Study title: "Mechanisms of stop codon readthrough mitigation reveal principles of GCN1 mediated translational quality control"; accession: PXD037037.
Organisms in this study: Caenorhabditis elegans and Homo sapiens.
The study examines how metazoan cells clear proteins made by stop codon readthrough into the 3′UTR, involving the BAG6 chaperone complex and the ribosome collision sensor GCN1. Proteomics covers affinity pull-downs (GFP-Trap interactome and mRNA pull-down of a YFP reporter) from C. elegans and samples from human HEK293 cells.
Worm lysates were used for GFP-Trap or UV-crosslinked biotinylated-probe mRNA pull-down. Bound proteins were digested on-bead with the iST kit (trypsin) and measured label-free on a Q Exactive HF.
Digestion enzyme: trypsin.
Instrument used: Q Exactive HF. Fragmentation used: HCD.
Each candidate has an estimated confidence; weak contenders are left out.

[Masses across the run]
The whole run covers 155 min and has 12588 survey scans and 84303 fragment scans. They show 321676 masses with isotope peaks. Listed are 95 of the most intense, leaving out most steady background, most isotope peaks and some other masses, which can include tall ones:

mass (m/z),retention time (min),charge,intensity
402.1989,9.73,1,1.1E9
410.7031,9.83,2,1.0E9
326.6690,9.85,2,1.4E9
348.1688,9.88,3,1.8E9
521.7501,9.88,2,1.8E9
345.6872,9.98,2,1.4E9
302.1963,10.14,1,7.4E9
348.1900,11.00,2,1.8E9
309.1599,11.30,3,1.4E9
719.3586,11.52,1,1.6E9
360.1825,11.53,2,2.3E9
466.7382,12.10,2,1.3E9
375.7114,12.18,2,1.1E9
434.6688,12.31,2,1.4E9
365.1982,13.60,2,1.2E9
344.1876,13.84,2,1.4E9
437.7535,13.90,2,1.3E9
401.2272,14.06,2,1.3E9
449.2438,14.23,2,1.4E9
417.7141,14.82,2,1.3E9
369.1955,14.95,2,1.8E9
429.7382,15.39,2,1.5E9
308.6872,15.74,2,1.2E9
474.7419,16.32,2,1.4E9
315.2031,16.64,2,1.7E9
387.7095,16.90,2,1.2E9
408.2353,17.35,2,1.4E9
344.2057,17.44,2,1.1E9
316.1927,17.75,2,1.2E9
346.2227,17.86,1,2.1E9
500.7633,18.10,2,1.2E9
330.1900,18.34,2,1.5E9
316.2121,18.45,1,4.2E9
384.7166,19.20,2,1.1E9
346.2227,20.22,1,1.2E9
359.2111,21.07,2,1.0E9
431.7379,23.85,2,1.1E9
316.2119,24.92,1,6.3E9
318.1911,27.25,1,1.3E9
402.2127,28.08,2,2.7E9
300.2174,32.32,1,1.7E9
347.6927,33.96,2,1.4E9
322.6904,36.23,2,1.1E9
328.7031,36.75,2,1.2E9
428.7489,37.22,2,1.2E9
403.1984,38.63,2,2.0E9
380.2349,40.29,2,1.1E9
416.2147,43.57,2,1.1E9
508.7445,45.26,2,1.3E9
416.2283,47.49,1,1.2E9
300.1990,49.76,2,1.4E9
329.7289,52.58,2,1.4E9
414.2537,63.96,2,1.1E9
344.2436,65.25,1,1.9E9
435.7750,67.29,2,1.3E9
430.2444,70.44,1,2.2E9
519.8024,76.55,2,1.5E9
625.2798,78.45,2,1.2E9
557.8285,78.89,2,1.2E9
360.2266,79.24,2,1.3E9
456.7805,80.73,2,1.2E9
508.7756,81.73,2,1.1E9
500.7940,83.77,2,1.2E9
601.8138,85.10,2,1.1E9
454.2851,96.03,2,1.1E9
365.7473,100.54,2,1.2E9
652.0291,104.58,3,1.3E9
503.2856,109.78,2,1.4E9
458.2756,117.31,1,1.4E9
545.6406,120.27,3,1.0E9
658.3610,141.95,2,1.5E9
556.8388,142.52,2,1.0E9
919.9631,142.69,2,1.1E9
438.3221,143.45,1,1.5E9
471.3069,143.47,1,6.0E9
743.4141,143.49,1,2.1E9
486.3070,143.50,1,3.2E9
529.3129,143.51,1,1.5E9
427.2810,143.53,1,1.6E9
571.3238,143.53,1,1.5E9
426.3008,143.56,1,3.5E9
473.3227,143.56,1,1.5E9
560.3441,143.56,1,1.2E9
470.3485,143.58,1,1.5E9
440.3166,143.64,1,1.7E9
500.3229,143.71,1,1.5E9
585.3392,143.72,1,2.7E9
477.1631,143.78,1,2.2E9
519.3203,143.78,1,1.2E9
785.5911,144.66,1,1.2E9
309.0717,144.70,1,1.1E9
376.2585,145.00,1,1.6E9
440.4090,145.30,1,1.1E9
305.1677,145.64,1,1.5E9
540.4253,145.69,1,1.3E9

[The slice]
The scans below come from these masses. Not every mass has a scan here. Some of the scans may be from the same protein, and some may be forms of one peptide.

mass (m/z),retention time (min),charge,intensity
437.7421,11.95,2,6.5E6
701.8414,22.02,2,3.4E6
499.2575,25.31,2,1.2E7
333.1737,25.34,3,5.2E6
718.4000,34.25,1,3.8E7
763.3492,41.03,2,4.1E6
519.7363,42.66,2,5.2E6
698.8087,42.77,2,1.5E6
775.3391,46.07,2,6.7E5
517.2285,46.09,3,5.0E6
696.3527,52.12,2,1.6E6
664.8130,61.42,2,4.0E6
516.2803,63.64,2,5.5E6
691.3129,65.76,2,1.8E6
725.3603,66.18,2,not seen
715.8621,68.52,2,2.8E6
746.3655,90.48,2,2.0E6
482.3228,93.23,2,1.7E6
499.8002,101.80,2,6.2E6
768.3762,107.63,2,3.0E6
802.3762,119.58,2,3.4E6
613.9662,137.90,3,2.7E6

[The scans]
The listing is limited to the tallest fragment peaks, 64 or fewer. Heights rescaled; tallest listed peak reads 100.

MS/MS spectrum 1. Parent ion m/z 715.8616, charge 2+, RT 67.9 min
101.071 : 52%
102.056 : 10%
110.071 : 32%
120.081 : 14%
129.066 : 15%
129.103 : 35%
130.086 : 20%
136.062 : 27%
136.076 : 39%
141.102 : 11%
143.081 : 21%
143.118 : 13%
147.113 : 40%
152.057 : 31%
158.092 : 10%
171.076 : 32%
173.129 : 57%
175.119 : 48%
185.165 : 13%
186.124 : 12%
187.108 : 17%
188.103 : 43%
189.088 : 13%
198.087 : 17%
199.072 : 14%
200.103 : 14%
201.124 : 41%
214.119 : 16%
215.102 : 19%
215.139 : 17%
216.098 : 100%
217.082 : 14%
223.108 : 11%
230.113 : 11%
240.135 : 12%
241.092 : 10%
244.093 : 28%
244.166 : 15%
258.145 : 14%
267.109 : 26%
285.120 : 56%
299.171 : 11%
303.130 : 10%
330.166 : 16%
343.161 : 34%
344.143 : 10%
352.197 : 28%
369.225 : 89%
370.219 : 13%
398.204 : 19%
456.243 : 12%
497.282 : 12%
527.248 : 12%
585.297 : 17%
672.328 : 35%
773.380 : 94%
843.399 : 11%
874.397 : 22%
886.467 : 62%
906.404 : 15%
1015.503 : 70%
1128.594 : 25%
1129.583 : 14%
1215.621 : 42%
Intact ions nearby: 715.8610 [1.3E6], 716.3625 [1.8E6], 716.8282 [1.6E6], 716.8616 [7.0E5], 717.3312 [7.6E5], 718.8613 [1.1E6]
Fragment assignments:
m/z 175.119: y1
m/z 369.225: y3
m/z 585.297: y5
m/z 672.328: y6
m/z 773.380: y7
m/z 886.467: y8
m/z 1015.503: y9
m/z 1128.594: y10
m/z 1215.621: y11
m/z 216.098: b2
m/z 303.130: b3
m/z 158.092: y1-NH3
m/z 352.197: y3-NH3
m/z 198.087: b2-H2O
m/z 199.072: b2-NH3
m/z 285.120: b3-H2O
m/z 398.204: b4-H2O
m/z 527.248: b5-H2O
m/z 188.103: a2
m/z 171.076: int TS-H2O
m/z 173.129: int SL-CO
m/z 189.088: int TS
m/z 201.124: int SL
m/z 215.139: int IT
m/z 217.082: int SE
m/z 330.166: int SLE
m/z 102.056: immonium E
Best hit: NTSLEITSSEPPR
Conf.: 99%
Source protein: Protein containing ALS2cr12 (ALS2CR12) signature (pals-33, O01622)

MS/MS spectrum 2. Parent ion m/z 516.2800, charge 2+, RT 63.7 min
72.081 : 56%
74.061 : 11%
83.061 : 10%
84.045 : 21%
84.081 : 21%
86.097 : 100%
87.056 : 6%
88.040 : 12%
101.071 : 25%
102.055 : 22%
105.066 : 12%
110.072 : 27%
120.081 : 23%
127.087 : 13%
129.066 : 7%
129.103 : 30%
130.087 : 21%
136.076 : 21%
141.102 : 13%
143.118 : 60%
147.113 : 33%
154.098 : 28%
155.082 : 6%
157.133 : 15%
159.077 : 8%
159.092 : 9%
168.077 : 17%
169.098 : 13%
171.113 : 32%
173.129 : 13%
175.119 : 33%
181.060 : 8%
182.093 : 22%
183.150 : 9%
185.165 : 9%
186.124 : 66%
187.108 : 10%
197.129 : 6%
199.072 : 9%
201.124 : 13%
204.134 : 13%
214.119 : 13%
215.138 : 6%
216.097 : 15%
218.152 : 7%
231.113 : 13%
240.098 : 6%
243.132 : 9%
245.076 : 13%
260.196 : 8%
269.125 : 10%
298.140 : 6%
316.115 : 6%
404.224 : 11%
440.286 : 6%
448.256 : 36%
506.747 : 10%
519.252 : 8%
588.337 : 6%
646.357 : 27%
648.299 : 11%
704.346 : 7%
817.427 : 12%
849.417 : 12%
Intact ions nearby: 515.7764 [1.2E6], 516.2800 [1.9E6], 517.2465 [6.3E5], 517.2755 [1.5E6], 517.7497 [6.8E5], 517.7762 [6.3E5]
Fragment assignments:
m/z 147.113: y1
m/z 204.134: y2
m/z 448.256: y4
m/z 646.357: y6
m/z 171.113: b2
m/z 129.103: y1-H2O
m/z 130.087: y1-NH3
m/z 186.124: y2-H2O
m/z 187.108: y2-NH3
m/z 143.118: a2
m/z 74.061: immonium T
m/z 84.045: immonium Q-NH3
m/z 84.081: immonium K-NH3
m/z 86.097: immonium L/I
m/z 101.071: immonium Q
m/z 120.081: immonium F
Best hit: GISQPTPFGK
Conf.: 99%
Source protein: Small ribosomal subunit protein mS33 (mrps-33, Q19685)

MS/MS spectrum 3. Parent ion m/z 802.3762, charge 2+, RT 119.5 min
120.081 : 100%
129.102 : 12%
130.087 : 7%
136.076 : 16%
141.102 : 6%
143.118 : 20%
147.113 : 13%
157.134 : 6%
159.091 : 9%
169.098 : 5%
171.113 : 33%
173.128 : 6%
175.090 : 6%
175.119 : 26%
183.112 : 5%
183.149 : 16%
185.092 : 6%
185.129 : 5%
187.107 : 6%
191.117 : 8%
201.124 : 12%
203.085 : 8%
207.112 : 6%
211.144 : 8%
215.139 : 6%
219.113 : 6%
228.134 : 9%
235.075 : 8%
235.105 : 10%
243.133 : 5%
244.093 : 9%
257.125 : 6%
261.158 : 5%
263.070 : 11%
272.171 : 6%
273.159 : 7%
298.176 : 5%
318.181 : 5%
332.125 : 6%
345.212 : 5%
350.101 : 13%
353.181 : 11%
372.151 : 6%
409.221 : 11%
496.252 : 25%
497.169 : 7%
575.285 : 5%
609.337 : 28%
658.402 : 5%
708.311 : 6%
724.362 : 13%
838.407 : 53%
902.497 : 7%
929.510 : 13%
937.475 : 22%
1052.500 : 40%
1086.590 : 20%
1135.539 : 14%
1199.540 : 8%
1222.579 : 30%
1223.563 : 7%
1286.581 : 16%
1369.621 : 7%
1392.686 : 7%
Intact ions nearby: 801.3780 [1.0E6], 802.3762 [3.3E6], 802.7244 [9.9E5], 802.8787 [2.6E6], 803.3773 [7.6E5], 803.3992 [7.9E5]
Fragment assignments:
m/z 175.119: y1
m/z 409.221: y3
m/z 496.252: y4
m/z 609.337: y5
m/z 724.362: y6
m/z 838.407: y7
m/z 937.475: y8
m/z 1052.500: y9
m/z 1199.540: y10
m/z 1286.581: y11
m/z 171.113: b2
m/z 318.181: b3
m/z 1135.539: y10-CH4SO
m/z 1222.579: y11-CH4SO
m/z 708.311: y12-H2O^2
m/z 143.118: a2
m/z 173.128: int LS-CO
m/z 183.112: int LS-H2O
m/z 191.117: int AF-CO
m/z 201.124: int LS
m/z 219.113: int AF
m/z 235.075: int SM(ox)
m/z 263.070: int M(ox)D
m/z 350.101: int SM(ox)D
m/z 497.169: int FSM(ox)D
m/z 120.081: immonium F
Best hit: VAFSM(ox)DVNDLSSFR
Conf.: 99%
Source protein: TBC1 domain family member 15 (tbc-14, A0A164D380)

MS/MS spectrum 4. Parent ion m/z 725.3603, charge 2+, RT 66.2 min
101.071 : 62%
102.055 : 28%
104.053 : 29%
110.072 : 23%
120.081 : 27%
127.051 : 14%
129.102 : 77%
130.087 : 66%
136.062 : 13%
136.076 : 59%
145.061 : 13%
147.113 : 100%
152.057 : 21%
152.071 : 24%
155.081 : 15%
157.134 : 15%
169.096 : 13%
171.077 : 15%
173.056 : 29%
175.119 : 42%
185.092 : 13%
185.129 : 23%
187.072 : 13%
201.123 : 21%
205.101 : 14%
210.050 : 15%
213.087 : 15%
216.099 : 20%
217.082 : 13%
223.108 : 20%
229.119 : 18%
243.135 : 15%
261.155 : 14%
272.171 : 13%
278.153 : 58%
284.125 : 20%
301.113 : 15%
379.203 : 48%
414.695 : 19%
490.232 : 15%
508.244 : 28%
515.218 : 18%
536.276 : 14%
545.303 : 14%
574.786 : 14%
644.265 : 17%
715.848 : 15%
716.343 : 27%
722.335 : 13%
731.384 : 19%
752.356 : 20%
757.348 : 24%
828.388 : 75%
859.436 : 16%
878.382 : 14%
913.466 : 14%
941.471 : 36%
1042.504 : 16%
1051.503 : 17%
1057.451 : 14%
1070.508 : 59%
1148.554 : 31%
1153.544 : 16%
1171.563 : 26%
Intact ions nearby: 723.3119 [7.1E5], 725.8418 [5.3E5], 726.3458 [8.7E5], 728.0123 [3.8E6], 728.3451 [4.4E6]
Fragment assignments:
m/z 147.113: y1
m/z 278.153: y2
m/z 379.203: y3
m/z 508.244: y4
m/z 515.218: b4
m/z 644.265: b5
m/z 757.348: b6
m/z 828.388: b7
m/z 414.695: b7^2
m/z 941.471: b8
m/z 1070.508: b9
m/z 1171.563: b10
m/z 129.102: y1-H2O
m/z 130.087: y1-NH3
m/z 490.232: y4-H2O
m/z 1153.544: b10-H2O
m/z 715.848: precursor-H2O^2
m/z 716.343: precursor-NH3^2
m/z 157.134: int LA-CO
m/z 185.129: int LA
m/z 243.135: int EL
m/z 102.055: immonium E
m/z 104.053: immonium M
Best hit: NREDELAIETMK at M+1
Conf.: 99%
Source protein: Protein containing ALS2cr12 (ALS2CR12) signature (pals-33, O01622)

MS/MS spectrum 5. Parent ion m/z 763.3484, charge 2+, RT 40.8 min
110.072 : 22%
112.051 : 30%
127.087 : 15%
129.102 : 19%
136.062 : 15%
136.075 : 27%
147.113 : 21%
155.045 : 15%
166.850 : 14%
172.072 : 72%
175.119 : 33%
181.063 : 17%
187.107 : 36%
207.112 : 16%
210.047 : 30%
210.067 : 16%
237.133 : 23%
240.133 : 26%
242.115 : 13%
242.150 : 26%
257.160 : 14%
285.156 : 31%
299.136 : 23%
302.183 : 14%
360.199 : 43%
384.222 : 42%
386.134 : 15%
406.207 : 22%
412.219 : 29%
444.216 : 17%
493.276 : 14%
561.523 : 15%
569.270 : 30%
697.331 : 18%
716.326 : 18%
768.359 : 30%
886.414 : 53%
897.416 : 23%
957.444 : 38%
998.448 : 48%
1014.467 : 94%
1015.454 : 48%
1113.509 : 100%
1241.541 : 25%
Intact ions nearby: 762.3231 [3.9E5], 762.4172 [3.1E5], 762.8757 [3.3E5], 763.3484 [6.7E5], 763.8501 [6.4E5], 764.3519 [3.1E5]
Fragment assignments:
m/z 175.119: y1
m/z 406.207: y4
m/z 569.270: y5
m/z 697.331: y6
m/z 768.359: y7
m/z 897.416: y8
m/z 998.448: y9
m/z 1241.541: y11
m/z 172.072: b2
m/z 285.156: b3
m/z 957.444: b9
m/z 155.045: b2-NH3
m/z 257.160: a3
m/z 136.075: immonium Y
Best hit: GNIQDTEAQYGSSR
Conf.: 99%
Source protein: Protein containing ALS2cr12 (ALS2CR12) signature (pals-33, O01622)

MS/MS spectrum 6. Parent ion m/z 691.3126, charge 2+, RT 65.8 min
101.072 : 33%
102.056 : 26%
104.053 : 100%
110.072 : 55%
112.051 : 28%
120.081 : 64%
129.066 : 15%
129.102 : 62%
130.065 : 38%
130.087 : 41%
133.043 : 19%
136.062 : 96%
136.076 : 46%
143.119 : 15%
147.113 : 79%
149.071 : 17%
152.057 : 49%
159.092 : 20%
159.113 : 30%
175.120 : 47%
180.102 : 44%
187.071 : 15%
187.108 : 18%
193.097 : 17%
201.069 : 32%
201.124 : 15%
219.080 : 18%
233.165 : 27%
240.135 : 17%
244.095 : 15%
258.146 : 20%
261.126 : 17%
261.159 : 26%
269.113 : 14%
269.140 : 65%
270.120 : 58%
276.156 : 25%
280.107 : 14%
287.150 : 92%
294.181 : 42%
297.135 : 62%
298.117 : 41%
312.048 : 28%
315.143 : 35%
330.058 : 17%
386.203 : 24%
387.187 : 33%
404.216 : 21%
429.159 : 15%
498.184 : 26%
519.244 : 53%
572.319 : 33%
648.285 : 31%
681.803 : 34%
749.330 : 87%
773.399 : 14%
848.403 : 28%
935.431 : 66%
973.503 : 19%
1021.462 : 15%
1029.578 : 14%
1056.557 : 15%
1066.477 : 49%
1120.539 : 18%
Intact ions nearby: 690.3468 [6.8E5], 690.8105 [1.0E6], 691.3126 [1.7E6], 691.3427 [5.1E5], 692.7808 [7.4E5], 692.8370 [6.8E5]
Fragment assignments:
m/z 147.113: y1
m/z 276.156: y2
m/z 404.216: y3
m/z 519.244: y4
m/z 648.285: y5
m/z 749.330: y6
m/z 848.403: y7
m/z 935.431: y8
m/z 1066.477: y9
m/z 315.143: b2
m/z 129.102: y1-H2O
m/z 130.087: y1-NH3
m/z 258.146: y2-H2O
m/z 386.203: y3-H2O
m/z 387.187: y3-NH3
m/z 297.135: b2-H2O
m/z 298.117: b2-NH3
m/z 429.159: b3-NH3
m/z 101.072: a1
m/z 287.150: a2
m/z 681.803: precursor-H2O^2
m/z 159.113: int SV-CO
m/z 187.108: int SV
m/z 201.069: int MS-H2O
m/z 201.124: int VT
m/z 219.080: int MS
m/z 244.095: int DQ
m/z 102.056: immonium E
m/z 104.053: immonium M
m/z 159.092: immonium W
Best hit: QWMSVTEDQEK at M+1
Conf.: 99%
Source protein: TBC1 domain family member 15 (tbc-14, A0A164D380)

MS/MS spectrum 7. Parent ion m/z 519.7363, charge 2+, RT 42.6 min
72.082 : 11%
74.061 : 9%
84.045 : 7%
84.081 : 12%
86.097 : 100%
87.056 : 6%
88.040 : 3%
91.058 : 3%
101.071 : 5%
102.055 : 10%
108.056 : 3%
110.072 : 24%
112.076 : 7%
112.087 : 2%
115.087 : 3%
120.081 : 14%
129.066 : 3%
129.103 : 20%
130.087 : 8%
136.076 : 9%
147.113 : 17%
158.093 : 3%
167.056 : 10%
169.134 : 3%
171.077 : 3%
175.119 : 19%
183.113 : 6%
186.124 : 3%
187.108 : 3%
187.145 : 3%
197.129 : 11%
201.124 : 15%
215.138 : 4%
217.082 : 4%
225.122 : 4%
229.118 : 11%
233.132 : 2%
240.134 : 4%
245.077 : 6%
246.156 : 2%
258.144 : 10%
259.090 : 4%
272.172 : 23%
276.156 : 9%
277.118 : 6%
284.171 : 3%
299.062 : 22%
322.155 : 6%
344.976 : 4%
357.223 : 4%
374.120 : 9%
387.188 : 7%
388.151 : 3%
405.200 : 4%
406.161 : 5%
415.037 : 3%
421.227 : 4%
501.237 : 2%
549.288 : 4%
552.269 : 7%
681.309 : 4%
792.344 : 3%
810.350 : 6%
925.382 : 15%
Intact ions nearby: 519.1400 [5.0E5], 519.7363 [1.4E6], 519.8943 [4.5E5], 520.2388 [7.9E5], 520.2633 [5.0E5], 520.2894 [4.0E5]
Fragment assignments:
m/z 147.113: y1
m/z 276.156: y2
m/z 405.200: y3
m/z 552.269: y4
m/z 681.309: y5
m/z 810.350: y6
m/z 925.382: y7
m/z 229.118: b2
m/z 129.103: y1-H2O
m/z 130.087: y1-NH3
m/z 258.144: y2-H2O
m/z 387.188: y3-H2O
m/z 792.344: y6-H2O
m/z 201.124: a2
m/z 217.082: int DE-CO
m/z 245.077: int DE
m/z 259.090: int EE
m/z 277.118: int EF
m/z 374.120: int DEE
m/z 388.151: int EEF-H2O
m/z 406.161: int EEF
m/z 84.045: immonium E-H2O
m/z 84.081: immonium K-NH3
m/z 86.097: immonium L/I
m/z 88.040: immonium D
m/z 102.055: immonium E
m/z 120.081: immonium F
Best hit: IDEEFEEK
Conf.: 99%
Source protein: Protein containing ALS2cr12 (ALS2CR12) signature (pals-33, O01622)

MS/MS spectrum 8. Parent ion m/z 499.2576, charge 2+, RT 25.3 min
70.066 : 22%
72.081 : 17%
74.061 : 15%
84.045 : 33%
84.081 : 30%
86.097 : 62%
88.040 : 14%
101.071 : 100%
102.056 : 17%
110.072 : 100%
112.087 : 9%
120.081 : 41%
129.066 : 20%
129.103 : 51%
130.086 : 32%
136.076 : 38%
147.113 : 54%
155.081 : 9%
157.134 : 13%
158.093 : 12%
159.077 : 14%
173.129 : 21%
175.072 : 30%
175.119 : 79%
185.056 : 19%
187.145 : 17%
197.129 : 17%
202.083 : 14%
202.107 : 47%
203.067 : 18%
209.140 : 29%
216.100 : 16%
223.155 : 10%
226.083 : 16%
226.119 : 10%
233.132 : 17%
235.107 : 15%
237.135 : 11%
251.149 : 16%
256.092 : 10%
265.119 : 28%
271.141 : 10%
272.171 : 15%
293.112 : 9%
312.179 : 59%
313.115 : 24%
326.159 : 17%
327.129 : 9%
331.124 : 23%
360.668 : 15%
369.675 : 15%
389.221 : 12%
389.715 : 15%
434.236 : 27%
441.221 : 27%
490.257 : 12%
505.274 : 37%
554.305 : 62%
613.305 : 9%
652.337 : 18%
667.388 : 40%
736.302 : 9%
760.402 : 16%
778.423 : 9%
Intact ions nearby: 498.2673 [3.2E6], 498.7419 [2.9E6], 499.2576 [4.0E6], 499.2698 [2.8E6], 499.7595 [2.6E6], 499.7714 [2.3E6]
Fragment assignments:
m/z 175.119: y1
m/z 312.179: y2
m/z 441.221: y3
m/z 554.305: y4
m/z 667.388: y5
m/z 203.067: b2
m/z 331.124: b3
m/z 158.093: y1-NH3
m/z 778.423: y6-NH3
m/z 389.221: y6-H2O^2
m/z 389.715: y6-NH3^2
m/z 185.056: b2-H2O
m/z 313.115: b3-H2O
m/z 88.040: a1
m/z 175.072: a2
m/z 490.257: precursor-H2O^2
m/z 84.045: immonium E-H2O
m/z 86.097: immonium L/I
m/z 101.071: immonium Q
m/z 102.056: immonium E
m/z 110.072: immonium H
m/z 112.087: immonium R-NH3
Best hit: DSQILEHR
Conf.: 99%
Source protein: Protein containing ALS2cr12 (ALS2CR12) signature (pals-33, O01622)

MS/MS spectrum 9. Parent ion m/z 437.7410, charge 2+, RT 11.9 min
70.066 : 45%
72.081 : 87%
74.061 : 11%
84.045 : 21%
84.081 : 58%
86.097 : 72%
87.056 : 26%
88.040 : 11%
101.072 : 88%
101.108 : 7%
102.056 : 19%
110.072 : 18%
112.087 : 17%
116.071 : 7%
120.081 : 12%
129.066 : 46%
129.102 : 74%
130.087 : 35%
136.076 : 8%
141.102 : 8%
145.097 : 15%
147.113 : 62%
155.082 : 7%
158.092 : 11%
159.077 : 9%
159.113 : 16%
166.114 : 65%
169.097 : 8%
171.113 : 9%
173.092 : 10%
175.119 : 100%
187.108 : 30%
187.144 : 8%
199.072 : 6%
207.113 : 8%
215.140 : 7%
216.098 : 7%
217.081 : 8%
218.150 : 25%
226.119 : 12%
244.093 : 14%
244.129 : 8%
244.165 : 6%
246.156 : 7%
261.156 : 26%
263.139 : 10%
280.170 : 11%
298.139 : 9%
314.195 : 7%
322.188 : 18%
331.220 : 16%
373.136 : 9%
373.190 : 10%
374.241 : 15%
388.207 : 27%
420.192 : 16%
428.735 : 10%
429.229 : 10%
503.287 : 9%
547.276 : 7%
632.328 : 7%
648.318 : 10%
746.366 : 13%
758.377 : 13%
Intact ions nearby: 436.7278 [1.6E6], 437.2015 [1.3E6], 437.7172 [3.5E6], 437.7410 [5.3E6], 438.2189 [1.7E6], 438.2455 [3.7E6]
Fragment assignments:
m/z 147.113: y1
m/z 261.156: y2
m/z 503.287: y4
m/z 632.328: y5
m/z 746.366: y6
m/z 130.087: y1-NH3
m/z 244.129: y2-NH3
m/z 226.119: b2-NH3
m/z 101.108: a1
m/z 428.735: precursor-H2O^2
m/z 429.229: precursor-NH3^2
Best hit: KNEKNNK
Conf.: 85%
Source protein: Coiled-coil domain-containing protein 110 (CCDC110, Q8TBZ0, Homo sapiens)

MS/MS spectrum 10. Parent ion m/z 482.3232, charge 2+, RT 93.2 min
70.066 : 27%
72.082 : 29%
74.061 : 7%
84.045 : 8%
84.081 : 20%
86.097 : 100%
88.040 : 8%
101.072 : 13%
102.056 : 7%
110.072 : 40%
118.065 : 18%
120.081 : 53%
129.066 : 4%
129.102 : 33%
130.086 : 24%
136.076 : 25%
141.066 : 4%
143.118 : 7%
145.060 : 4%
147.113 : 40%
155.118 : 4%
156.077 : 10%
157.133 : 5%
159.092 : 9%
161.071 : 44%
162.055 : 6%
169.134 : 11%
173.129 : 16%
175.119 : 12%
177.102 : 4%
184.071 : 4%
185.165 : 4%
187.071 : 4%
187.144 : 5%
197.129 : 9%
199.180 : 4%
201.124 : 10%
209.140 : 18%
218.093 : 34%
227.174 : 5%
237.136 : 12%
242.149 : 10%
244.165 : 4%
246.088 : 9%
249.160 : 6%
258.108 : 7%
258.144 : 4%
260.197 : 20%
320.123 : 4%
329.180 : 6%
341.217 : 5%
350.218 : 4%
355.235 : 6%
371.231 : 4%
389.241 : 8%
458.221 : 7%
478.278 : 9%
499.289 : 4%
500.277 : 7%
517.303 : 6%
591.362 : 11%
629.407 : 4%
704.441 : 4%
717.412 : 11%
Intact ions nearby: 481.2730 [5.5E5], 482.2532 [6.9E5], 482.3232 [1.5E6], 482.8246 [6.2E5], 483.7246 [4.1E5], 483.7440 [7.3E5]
Fragment assignments:
m/z 147.113: y1
m/z 260.197: y2
m/z 237.136: b2
m/z 350.218: b3
m/z 478.278: b4
m/z 591.362: b5
m/z 704.441: b6
m/z 129.102: y1-H2O
m/z 130.086: y1-NH3
m/z 209.140: a2
m/z 341.217: int VLQ
m/z 355.235: int LQI
m/z 72.082: immonium V
m/z 84.045: immonium Q-NH3
m/z 84.081: immonium K-NH3
m/z 86.097: immonium L/I
m/z 101.072: immonium Q
m/z 110.072: immonium H
Best hit: HVLQILLK
Conf.: 99%
Source protein: Protein containing ALS2cr12 (ALS2CR12) signature (pals-33, O01622)

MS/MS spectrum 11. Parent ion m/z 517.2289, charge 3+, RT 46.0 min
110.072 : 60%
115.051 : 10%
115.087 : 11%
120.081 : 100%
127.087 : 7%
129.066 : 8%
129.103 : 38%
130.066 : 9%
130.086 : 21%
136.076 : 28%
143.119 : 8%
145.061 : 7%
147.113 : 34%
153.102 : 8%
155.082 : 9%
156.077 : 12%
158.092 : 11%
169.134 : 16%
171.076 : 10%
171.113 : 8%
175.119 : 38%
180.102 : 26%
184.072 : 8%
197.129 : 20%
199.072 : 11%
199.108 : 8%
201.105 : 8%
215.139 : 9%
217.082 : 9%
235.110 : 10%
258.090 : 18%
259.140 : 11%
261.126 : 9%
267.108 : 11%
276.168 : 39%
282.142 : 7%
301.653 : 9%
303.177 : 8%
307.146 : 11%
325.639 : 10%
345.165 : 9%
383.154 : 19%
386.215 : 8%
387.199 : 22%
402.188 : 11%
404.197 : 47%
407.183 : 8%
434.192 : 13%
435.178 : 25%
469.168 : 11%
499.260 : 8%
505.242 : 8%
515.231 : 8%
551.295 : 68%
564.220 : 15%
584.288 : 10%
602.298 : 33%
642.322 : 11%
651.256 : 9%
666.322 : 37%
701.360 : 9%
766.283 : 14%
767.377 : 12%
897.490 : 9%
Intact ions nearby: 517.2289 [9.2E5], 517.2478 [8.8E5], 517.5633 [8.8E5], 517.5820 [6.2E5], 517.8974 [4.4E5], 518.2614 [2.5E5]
Fragment assignments:
m/z 175.119: y1
m/z 276.168: y2
m/z 551.295: y4
m/z 666.322: y5
m/z 767.377: y6
m/z 158.092: y1-NH3
m/z 259.140: y2-NH3
m/z 386.215: y3-H2O
m/z 387.199: y3-NH3
m/z 434.192: b3-H2O
m/z 435.178: b3-NH3
m/z 564.220: b4-NH3
m/z 651.256: b5-NH3
m/z 325.639: b5-H2O^2
m/z 766.283: b6-NH3
m/z 383.154: b6-H2O^2
m/z 199.072: int ES-H2O
m/z 217.082: int ES
m/z 267.108: int HE
m/z 469.168: int HESD
m/z 110.072: immonium H
m/z 120.081: immonium F
Best hit: QWHESDTDFQTR
Conf.: 90%
Source protein: TBC1 domain family member 15 (tbc-14, A0A164D380)

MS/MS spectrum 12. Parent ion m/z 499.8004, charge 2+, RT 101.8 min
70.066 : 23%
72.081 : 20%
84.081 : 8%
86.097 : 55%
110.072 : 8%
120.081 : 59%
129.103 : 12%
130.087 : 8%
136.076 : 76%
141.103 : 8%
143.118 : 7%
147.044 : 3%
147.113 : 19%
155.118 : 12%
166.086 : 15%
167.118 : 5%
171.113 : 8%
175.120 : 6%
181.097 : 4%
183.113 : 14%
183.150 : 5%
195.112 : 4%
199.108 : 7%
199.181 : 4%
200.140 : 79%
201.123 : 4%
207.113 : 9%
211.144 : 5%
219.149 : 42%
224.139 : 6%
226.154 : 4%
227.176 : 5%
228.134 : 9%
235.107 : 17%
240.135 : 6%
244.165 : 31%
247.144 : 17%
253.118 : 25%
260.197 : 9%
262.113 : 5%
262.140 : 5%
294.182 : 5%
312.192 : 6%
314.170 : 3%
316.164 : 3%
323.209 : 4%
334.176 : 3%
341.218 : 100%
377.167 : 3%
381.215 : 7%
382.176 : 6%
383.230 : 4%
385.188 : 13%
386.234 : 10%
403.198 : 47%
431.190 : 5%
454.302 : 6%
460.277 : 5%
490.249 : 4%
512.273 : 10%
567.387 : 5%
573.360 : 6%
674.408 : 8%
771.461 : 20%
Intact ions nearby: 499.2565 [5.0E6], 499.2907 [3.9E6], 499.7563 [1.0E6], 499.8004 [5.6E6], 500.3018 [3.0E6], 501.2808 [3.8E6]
Fragment assignments:
m/z 147.113: y1
m/z 260.197: y2
m/z 460.277: y4
m/z 573.360: y5
m/z 674.408: y6
m/z 771.461: y7
m/z 386.234: y7^2
m/z 228.134: b2
m/z 129.103: y1-H2O
m/z 130.087: y1-NH3
m/z 200.140: a2
m/z 294.182: int IPT-H2O
m/z 312.192: int IPT
m/z 314.170: int LAE
m/z 383.230: int PTLA
m/z 512.273: int PTLAE
m/z 70.066: immonium P
m/z 84.081: immonium K-NH3
m/z 86.097: immonium L/I
Best hit: NIPTLAELK
Conf.: 99%
Source protein: Protein containing ALS2cr12 (ALS2CR12) signature (pals-33, O01622)

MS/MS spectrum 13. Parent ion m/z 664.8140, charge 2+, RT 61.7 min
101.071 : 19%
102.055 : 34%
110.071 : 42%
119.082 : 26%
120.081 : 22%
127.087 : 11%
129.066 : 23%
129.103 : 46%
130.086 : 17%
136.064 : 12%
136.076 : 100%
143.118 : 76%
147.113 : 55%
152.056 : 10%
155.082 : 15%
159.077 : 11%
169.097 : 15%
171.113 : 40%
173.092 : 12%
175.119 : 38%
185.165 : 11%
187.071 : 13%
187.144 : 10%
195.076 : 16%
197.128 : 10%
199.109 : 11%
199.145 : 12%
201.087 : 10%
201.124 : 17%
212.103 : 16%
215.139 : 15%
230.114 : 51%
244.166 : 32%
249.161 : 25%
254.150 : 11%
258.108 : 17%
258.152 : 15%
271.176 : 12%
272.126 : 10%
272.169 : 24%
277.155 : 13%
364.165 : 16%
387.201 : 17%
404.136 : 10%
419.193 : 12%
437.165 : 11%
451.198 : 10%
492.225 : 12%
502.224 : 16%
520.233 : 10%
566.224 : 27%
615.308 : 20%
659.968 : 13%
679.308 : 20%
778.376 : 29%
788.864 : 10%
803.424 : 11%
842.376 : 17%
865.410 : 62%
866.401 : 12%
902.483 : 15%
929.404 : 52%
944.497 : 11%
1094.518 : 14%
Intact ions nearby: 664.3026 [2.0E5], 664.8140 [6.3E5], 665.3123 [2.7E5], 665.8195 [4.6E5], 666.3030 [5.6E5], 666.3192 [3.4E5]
Fragment assignments:
m/z 175.119: y1
m/z 451.198: y3
m/z 566.224: y4
m/z 679.308: y5
m/z 842.376: y6
m/z 929.404: y7
m/z 171.113: b2
m/z 387.201: y3-CH4SO
m/z 502.224: y4-CH4SO
m/z 615.308: y5-CH4SO
m/z 778.376: y6-CH4SO
m/z 865.410: y7-CH4SO
m/z 520.233: y8-H2O^2
m/z 1094.518: y9-CH4SO
m/z 254.150: b3-H2O
m/z 143.118: a2
m/z 244.166: a3
m/z 101.071: immonium Q
m/z 102.055: immonium E
m/z 136.076: immonium Y
Best hit: GITQSYIDEM(ox)R
Conf.: 99%
Source protein: ANK_REP_REGION domain-containing protein (gfi-2, Q95ZS1)

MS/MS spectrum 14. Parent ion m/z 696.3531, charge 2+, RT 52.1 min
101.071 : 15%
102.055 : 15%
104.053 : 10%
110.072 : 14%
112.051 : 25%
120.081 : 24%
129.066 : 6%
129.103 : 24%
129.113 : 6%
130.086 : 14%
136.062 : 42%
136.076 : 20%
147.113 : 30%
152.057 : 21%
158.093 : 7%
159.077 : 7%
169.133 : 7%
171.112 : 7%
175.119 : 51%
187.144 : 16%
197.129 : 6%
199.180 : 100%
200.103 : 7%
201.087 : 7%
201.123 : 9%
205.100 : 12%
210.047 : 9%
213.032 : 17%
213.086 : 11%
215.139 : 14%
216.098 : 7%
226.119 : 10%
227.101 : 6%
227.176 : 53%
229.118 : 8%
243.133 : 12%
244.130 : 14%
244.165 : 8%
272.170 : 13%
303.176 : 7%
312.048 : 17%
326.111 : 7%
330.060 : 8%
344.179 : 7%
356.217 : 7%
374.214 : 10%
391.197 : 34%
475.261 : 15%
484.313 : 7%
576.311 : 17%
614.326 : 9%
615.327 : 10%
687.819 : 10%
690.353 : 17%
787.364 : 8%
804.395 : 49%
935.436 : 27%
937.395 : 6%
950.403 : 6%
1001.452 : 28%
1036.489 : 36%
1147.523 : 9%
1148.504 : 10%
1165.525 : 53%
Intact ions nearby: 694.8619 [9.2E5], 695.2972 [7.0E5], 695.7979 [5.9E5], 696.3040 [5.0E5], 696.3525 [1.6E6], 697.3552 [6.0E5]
Fragment assignments:
m/z 175.119: y1
m/z 303.176: y2
m/z 374.214: y3
m/z 475.261: y4
m/z 576.311: y5
m/z 690.353: y6
m/z 804.395: y7
m/z 935.436: y8
m/z 1036.489: y9
m/z 1165.525: y10
m/z 227.176: b2
m/z 356.217: b3
m/z 158.093: y1-NH3
m/z 787.364: y7-NH3
m/z 1147.523: y10-H2O
m/z 1148.504: y10-NH3
m/z 1001.452: b9-NH3
m/z 199.180: a2
m/z 200.103: int AQ
m/z 215.139: int LE-CO
m/z 216.098: int NT
m/z 243.133: int LE
m/z 344.179: int LET
m/z 101.071: immonium Q
m/z 102.055: immonium E
m/z 104.053: immonium M
m/z 129.113: immonium R
Best hit: LLETMNNTTAQR
Conf.: 99%
Source protein: Biogenesis of lysosome-related organelles complex 1 subunit 2 (blos-2, Q95XD3)

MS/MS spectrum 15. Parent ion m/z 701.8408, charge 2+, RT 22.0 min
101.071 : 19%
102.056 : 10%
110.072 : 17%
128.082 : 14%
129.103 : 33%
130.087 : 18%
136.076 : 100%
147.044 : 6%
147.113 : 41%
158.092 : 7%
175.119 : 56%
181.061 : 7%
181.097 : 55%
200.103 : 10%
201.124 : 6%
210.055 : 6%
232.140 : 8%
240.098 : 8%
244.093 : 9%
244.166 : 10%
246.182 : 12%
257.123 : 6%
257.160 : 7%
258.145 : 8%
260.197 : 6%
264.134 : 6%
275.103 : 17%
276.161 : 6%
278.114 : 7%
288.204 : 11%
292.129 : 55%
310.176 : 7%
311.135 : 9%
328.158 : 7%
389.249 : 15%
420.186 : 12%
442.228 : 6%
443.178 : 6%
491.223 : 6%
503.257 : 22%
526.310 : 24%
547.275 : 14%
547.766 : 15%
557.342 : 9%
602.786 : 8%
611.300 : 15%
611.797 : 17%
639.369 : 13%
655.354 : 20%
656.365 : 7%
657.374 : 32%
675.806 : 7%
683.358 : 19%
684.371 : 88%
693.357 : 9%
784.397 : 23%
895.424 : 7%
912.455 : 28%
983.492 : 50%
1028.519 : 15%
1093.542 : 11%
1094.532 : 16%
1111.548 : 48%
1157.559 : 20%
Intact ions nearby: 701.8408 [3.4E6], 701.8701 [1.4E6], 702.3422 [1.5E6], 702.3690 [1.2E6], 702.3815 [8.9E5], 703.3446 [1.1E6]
Fragment assignments:
m/z 175.119: y1
m/z 288.204: y2
m/z 389.249: y3
m/z 526.310: y4
m/z 655.354: y5
m/z 784.397: y6
m/z 912.455: y7
m/z 983.492: y8
m/z 1111.548: y9
m/z 292.129: b2
m/z 420.186: b3
m/z 491.223: b4
m/z 158.092: y1-NH3
m/z 895.424: y7-NH3
m/z 1093.542: y9-H2O
m/z 1094.532: y9-NH3
m/z 547.275: y9-H2O^2
m/z 547.766: y9-NH3^2
m/z 611.300: y10-H2O^2
m/z 611.797: y10-NH3^2
m/z 275.103: b2-NH3
m/z 264.134: a2
m/z 200.103: int QA
m/z 257.123: int QQ
m/z 101.071: immonium Q
m/z 102.056: immonium E
m/z 110.072: immonium H
m/z 136.076: immonium Y
Best hit: YQQAQEEHTLR
Conf.: 99%
Source protein: Protein containing ALS2cr12 (ALS2CR12) signature (pals-33, O01622)

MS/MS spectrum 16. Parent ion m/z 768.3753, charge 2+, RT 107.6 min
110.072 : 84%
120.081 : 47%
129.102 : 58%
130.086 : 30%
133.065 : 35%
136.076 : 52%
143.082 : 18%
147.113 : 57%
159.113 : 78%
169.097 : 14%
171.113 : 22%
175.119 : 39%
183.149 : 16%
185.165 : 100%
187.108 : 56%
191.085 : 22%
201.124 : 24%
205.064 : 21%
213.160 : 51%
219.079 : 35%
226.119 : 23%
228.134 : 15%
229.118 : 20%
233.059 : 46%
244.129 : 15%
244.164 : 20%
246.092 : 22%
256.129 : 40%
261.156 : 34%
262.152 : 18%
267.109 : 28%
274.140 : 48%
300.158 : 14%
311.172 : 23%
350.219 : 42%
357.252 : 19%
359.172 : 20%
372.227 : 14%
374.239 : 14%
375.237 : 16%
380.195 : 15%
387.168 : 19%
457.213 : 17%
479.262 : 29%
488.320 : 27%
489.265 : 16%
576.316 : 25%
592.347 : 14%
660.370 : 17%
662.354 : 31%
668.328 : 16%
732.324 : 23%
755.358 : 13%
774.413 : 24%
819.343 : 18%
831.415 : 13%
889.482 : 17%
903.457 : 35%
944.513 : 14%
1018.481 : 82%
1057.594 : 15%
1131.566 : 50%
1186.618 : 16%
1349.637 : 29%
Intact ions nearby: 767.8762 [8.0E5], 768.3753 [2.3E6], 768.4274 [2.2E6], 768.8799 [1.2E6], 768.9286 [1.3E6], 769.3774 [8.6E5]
Fragment assignments:
m/z 175.119: y1
m/z 262.152: y2
m/z 375.237: y3
m/z 488.320: y4
m/z 660.370: y6
m/z 774.413: y7
m/z 903.457: y8
m/z 1018.481: y9
m/z 1131.566: y10
m/z 1349.637: y12
m/z 187.108: b2
m/z 274.140: b3
m/z 169.097: b2-H2O
m/z 256.129: b3-H2O
m/z 387.168: b4-H2O
m/z 159.113: a2
Best hit: SVSMLDENGDILSR
Conf.: 99%
Source protein: TBC1 domain family member 15 (tbc-14, A0A164D380)
Likely also present: VLHELLNEVDLNK (2+), giving y1 147.113, b2 213.160, y2 261.156, b3 350.219, y3 374.239, b4 479.262, y4 489.265, b5 592.347, y8 944.513, y9 1057.594

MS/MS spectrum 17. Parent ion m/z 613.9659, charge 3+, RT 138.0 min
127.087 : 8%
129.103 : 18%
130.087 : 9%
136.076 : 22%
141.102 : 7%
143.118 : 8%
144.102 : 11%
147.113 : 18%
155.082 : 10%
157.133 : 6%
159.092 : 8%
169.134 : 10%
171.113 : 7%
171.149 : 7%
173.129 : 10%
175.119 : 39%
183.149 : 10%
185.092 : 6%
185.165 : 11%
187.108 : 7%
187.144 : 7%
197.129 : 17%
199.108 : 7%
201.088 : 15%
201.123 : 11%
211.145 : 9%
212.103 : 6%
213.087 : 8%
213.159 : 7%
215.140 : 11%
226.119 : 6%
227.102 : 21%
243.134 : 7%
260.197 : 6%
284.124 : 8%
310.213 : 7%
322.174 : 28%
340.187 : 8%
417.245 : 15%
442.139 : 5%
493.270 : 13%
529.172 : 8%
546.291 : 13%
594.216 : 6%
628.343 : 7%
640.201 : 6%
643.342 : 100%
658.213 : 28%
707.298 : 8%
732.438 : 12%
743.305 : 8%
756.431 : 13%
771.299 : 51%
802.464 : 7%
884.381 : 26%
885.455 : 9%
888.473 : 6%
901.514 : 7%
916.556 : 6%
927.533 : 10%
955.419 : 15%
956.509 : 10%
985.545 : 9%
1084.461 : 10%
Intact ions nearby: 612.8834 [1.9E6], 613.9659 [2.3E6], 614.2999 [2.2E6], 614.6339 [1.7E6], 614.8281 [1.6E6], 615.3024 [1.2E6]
Fragment assignments:
m/z 175.119: y1
m/z 417.245: y3
m/z 546.291: y4
m/z 643.342: y5
m/z 322.174: y5^2
m/z 756.431: y6
m/z 956.509: y8
m/z 442.139: b3
m/z 529.172: b4
m/z 658.213: b5
m/z 771.299: b6
m/z 884.381: b7
m/z 955.419: b8
m/z 1084.461: b9
m/z 594.216: b5-CH4SO
m/z 640.201: b5-H2O
m/z 707.298: b6-CH4SO
m/z 743.305: a6
m/z 183.149: int LP-CO
m/z 199.108: int PE-CO
m/z 201.088: int AE
m/z 211.145: int LP
m/z 215.140: int EL-CO
m/z 227.102: int PE
m/z 243.134: int EL
m/z 340.187: int ELP
Best hit: (ac)-M(ox)DHSELIAELPEIER
Conf.: 99%
Source protein: ANK_REP_REGION domain-containing protein (gfi-2, Q95ZS1)

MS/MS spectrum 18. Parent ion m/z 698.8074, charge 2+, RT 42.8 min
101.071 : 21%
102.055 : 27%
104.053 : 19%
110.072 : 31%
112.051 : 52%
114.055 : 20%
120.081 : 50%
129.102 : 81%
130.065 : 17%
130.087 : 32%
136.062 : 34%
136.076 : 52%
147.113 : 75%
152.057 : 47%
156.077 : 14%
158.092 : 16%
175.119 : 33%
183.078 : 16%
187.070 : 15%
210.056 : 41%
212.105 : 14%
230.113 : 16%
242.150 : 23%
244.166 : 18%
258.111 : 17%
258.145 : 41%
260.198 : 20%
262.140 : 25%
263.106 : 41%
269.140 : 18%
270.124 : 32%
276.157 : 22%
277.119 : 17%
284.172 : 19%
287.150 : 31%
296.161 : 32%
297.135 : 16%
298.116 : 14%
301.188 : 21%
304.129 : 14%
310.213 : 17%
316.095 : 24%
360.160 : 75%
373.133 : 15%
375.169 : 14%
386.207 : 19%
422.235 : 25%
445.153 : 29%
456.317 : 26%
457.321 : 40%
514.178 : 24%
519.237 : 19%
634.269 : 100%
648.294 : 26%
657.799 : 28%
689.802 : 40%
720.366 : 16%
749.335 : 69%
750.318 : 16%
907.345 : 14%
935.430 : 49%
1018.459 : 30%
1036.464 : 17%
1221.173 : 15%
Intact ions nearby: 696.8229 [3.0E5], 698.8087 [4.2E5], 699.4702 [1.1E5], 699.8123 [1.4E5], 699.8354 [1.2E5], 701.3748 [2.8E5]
Fragment assignments:
m/z 147.113: y1
m/z 276.157: y2
m/z 519.237: y4
m/z 375.169: y6^2
m/z 935.430: y8
m/z 648.294: b5
m/z 749.335: b6
m/z 129.102: y1-H2O
m/z 130.087: y1-NH3
m/z 258.145: y2-H2O
m/z 386.207: y3-H2O
m/z 297.135: b2-H2O
m/z 298.116: b2-NH3
m/z 445.153: b3-NH3
m/z 101.071: a1
m/z 287.150: a2
m/z 689.802: precursor-H2O^2
m/z 102.055: immonium E
m/z 104.053: immonium M
Best hit: QWM(ox)SVTEDQEK
Conf.: 99%
Source protein: TBC1 domain family member 15 (tbc-14, A0A164D380)

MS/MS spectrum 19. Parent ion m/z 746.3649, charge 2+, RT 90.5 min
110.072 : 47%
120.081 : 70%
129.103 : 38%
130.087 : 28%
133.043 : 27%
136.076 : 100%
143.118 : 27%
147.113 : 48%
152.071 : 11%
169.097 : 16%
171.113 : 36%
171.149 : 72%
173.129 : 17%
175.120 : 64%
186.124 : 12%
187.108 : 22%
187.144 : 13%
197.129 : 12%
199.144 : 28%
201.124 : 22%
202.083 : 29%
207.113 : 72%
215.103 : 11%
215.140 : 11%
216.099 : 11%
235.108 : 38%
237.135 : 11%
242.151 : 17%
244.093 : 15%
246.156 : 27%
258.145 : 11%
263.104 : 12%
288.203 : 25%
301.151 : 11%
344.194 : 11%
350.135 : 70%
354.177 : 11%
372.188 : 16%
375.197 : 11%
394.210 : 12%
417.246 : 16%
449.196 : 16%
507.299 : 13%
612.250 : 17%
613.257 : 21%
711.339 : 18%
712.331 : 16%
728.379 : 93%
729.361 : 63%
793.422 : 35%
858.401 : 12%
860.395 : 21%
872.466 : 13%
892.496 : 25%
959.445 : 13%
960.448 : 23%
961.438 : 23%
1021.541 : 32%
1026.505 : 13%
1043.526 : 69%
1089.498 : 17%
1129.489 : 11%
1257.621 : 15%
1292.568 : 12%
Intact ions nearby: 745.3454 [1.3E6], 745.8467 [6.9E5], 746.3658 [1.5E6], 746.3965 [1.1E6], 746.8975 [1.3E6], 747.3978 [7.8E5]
Fragment assignments:
m/z 175.120: y1
m/z 288.203: y2
m/z 417.246: y3
m/z 872.466: y7
m/z 1043.526: y9
m/z 1257.621: y11
m/z 235.108: b2
m/z 350.135: b3
m/z 1026.505: y9-NH3
m/z 207.113: a2
m/z 120.081: immonium F
Best hit: SFDVGNNNNLEIR
Conf.: 99%
Source protein: THAP4-like heme-binding beta-barrel domain-containing protein (C55A6.12, Q5FC47)

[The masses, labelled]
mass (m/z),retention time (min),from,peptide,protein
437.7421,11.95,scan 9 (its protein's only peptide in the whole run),KNEKNNK,CCDC110 (rests on one peptide)
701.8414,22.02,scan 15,YQQAQEEHTLR,pals-33
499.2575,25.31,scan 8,DSQILEHR,pals-33
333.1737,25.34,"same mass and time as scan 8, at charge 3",DSQILEHR,pals-33
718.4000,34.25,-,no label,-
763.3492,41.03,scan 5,GNIQDTEAQYGSSR,pals-33
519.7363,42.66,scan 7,IDEEFEEK,pals-33
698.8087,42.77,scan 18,QWM(ox)SVTEDQEK,tbc-14
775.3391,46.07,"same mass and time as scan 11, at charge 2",QWHESDTDFQTR,tbc-14
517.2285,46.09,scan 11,QWHESDTDFQTR,tbc-14
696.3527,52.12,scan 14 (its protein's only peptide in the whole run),LLETMNNTTAQR,blos-2 (rests on one peptide)
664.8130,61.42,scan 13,GITQSYIDEM(ox)R,gfi-2
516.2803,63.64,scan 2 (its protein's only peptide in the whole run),GISQPTPFGK,mrps-33 (rests on one peptide)
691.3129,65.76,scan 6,QWMSVTEDQEK at M+1,tbc-14
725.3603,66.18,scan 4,NREDELAIETMK at M+1,pals-33
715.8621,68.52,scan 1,NTSLEITSSEPPR,pals-33
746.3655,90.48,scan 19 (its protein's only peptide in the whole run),SFDVGNNNNLEIR,C55A6.12 (rests on one peptide)
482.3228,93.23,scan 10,HVLQILLK,pals-33
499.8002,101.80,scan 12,NIPTLAELK,pals-33
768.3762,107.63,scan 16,SVSMLDENGDILSR,tbc-14
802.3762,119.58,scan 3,VAFSM(ox)DVNDLSSFR,tbc-14
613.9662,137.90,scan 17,(ac)-M(ox)DHSELIAELPEIER,gfi-2

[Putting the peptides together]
- Scans 1, 4, 5, 7, 8, 10, 12 and 15: 8 peptides of Protein containing ALS2cr12 (ALS2CR12) signature (pals-33, O01622). These scans cover residues 36-62, 190-201, 248-258, 262-269, 321-328, 344-351 and 415-423 of its 436 residues.
- Scans 3, 6, 11, 16 and 18: 4 peptides of TBC1 domain family member 15 (tbc-14, A0A164D380). These scans cover residues 110-123, 195-208, 341-352 and 366-376 of its 630 residues.
- Scans 13 and 17: 2 peptides of ANK_REP_REGION domain-containing protein (gfi-2, Q95ZS1). These scans cover residues 1-15 and 180-190 of its 480 residues.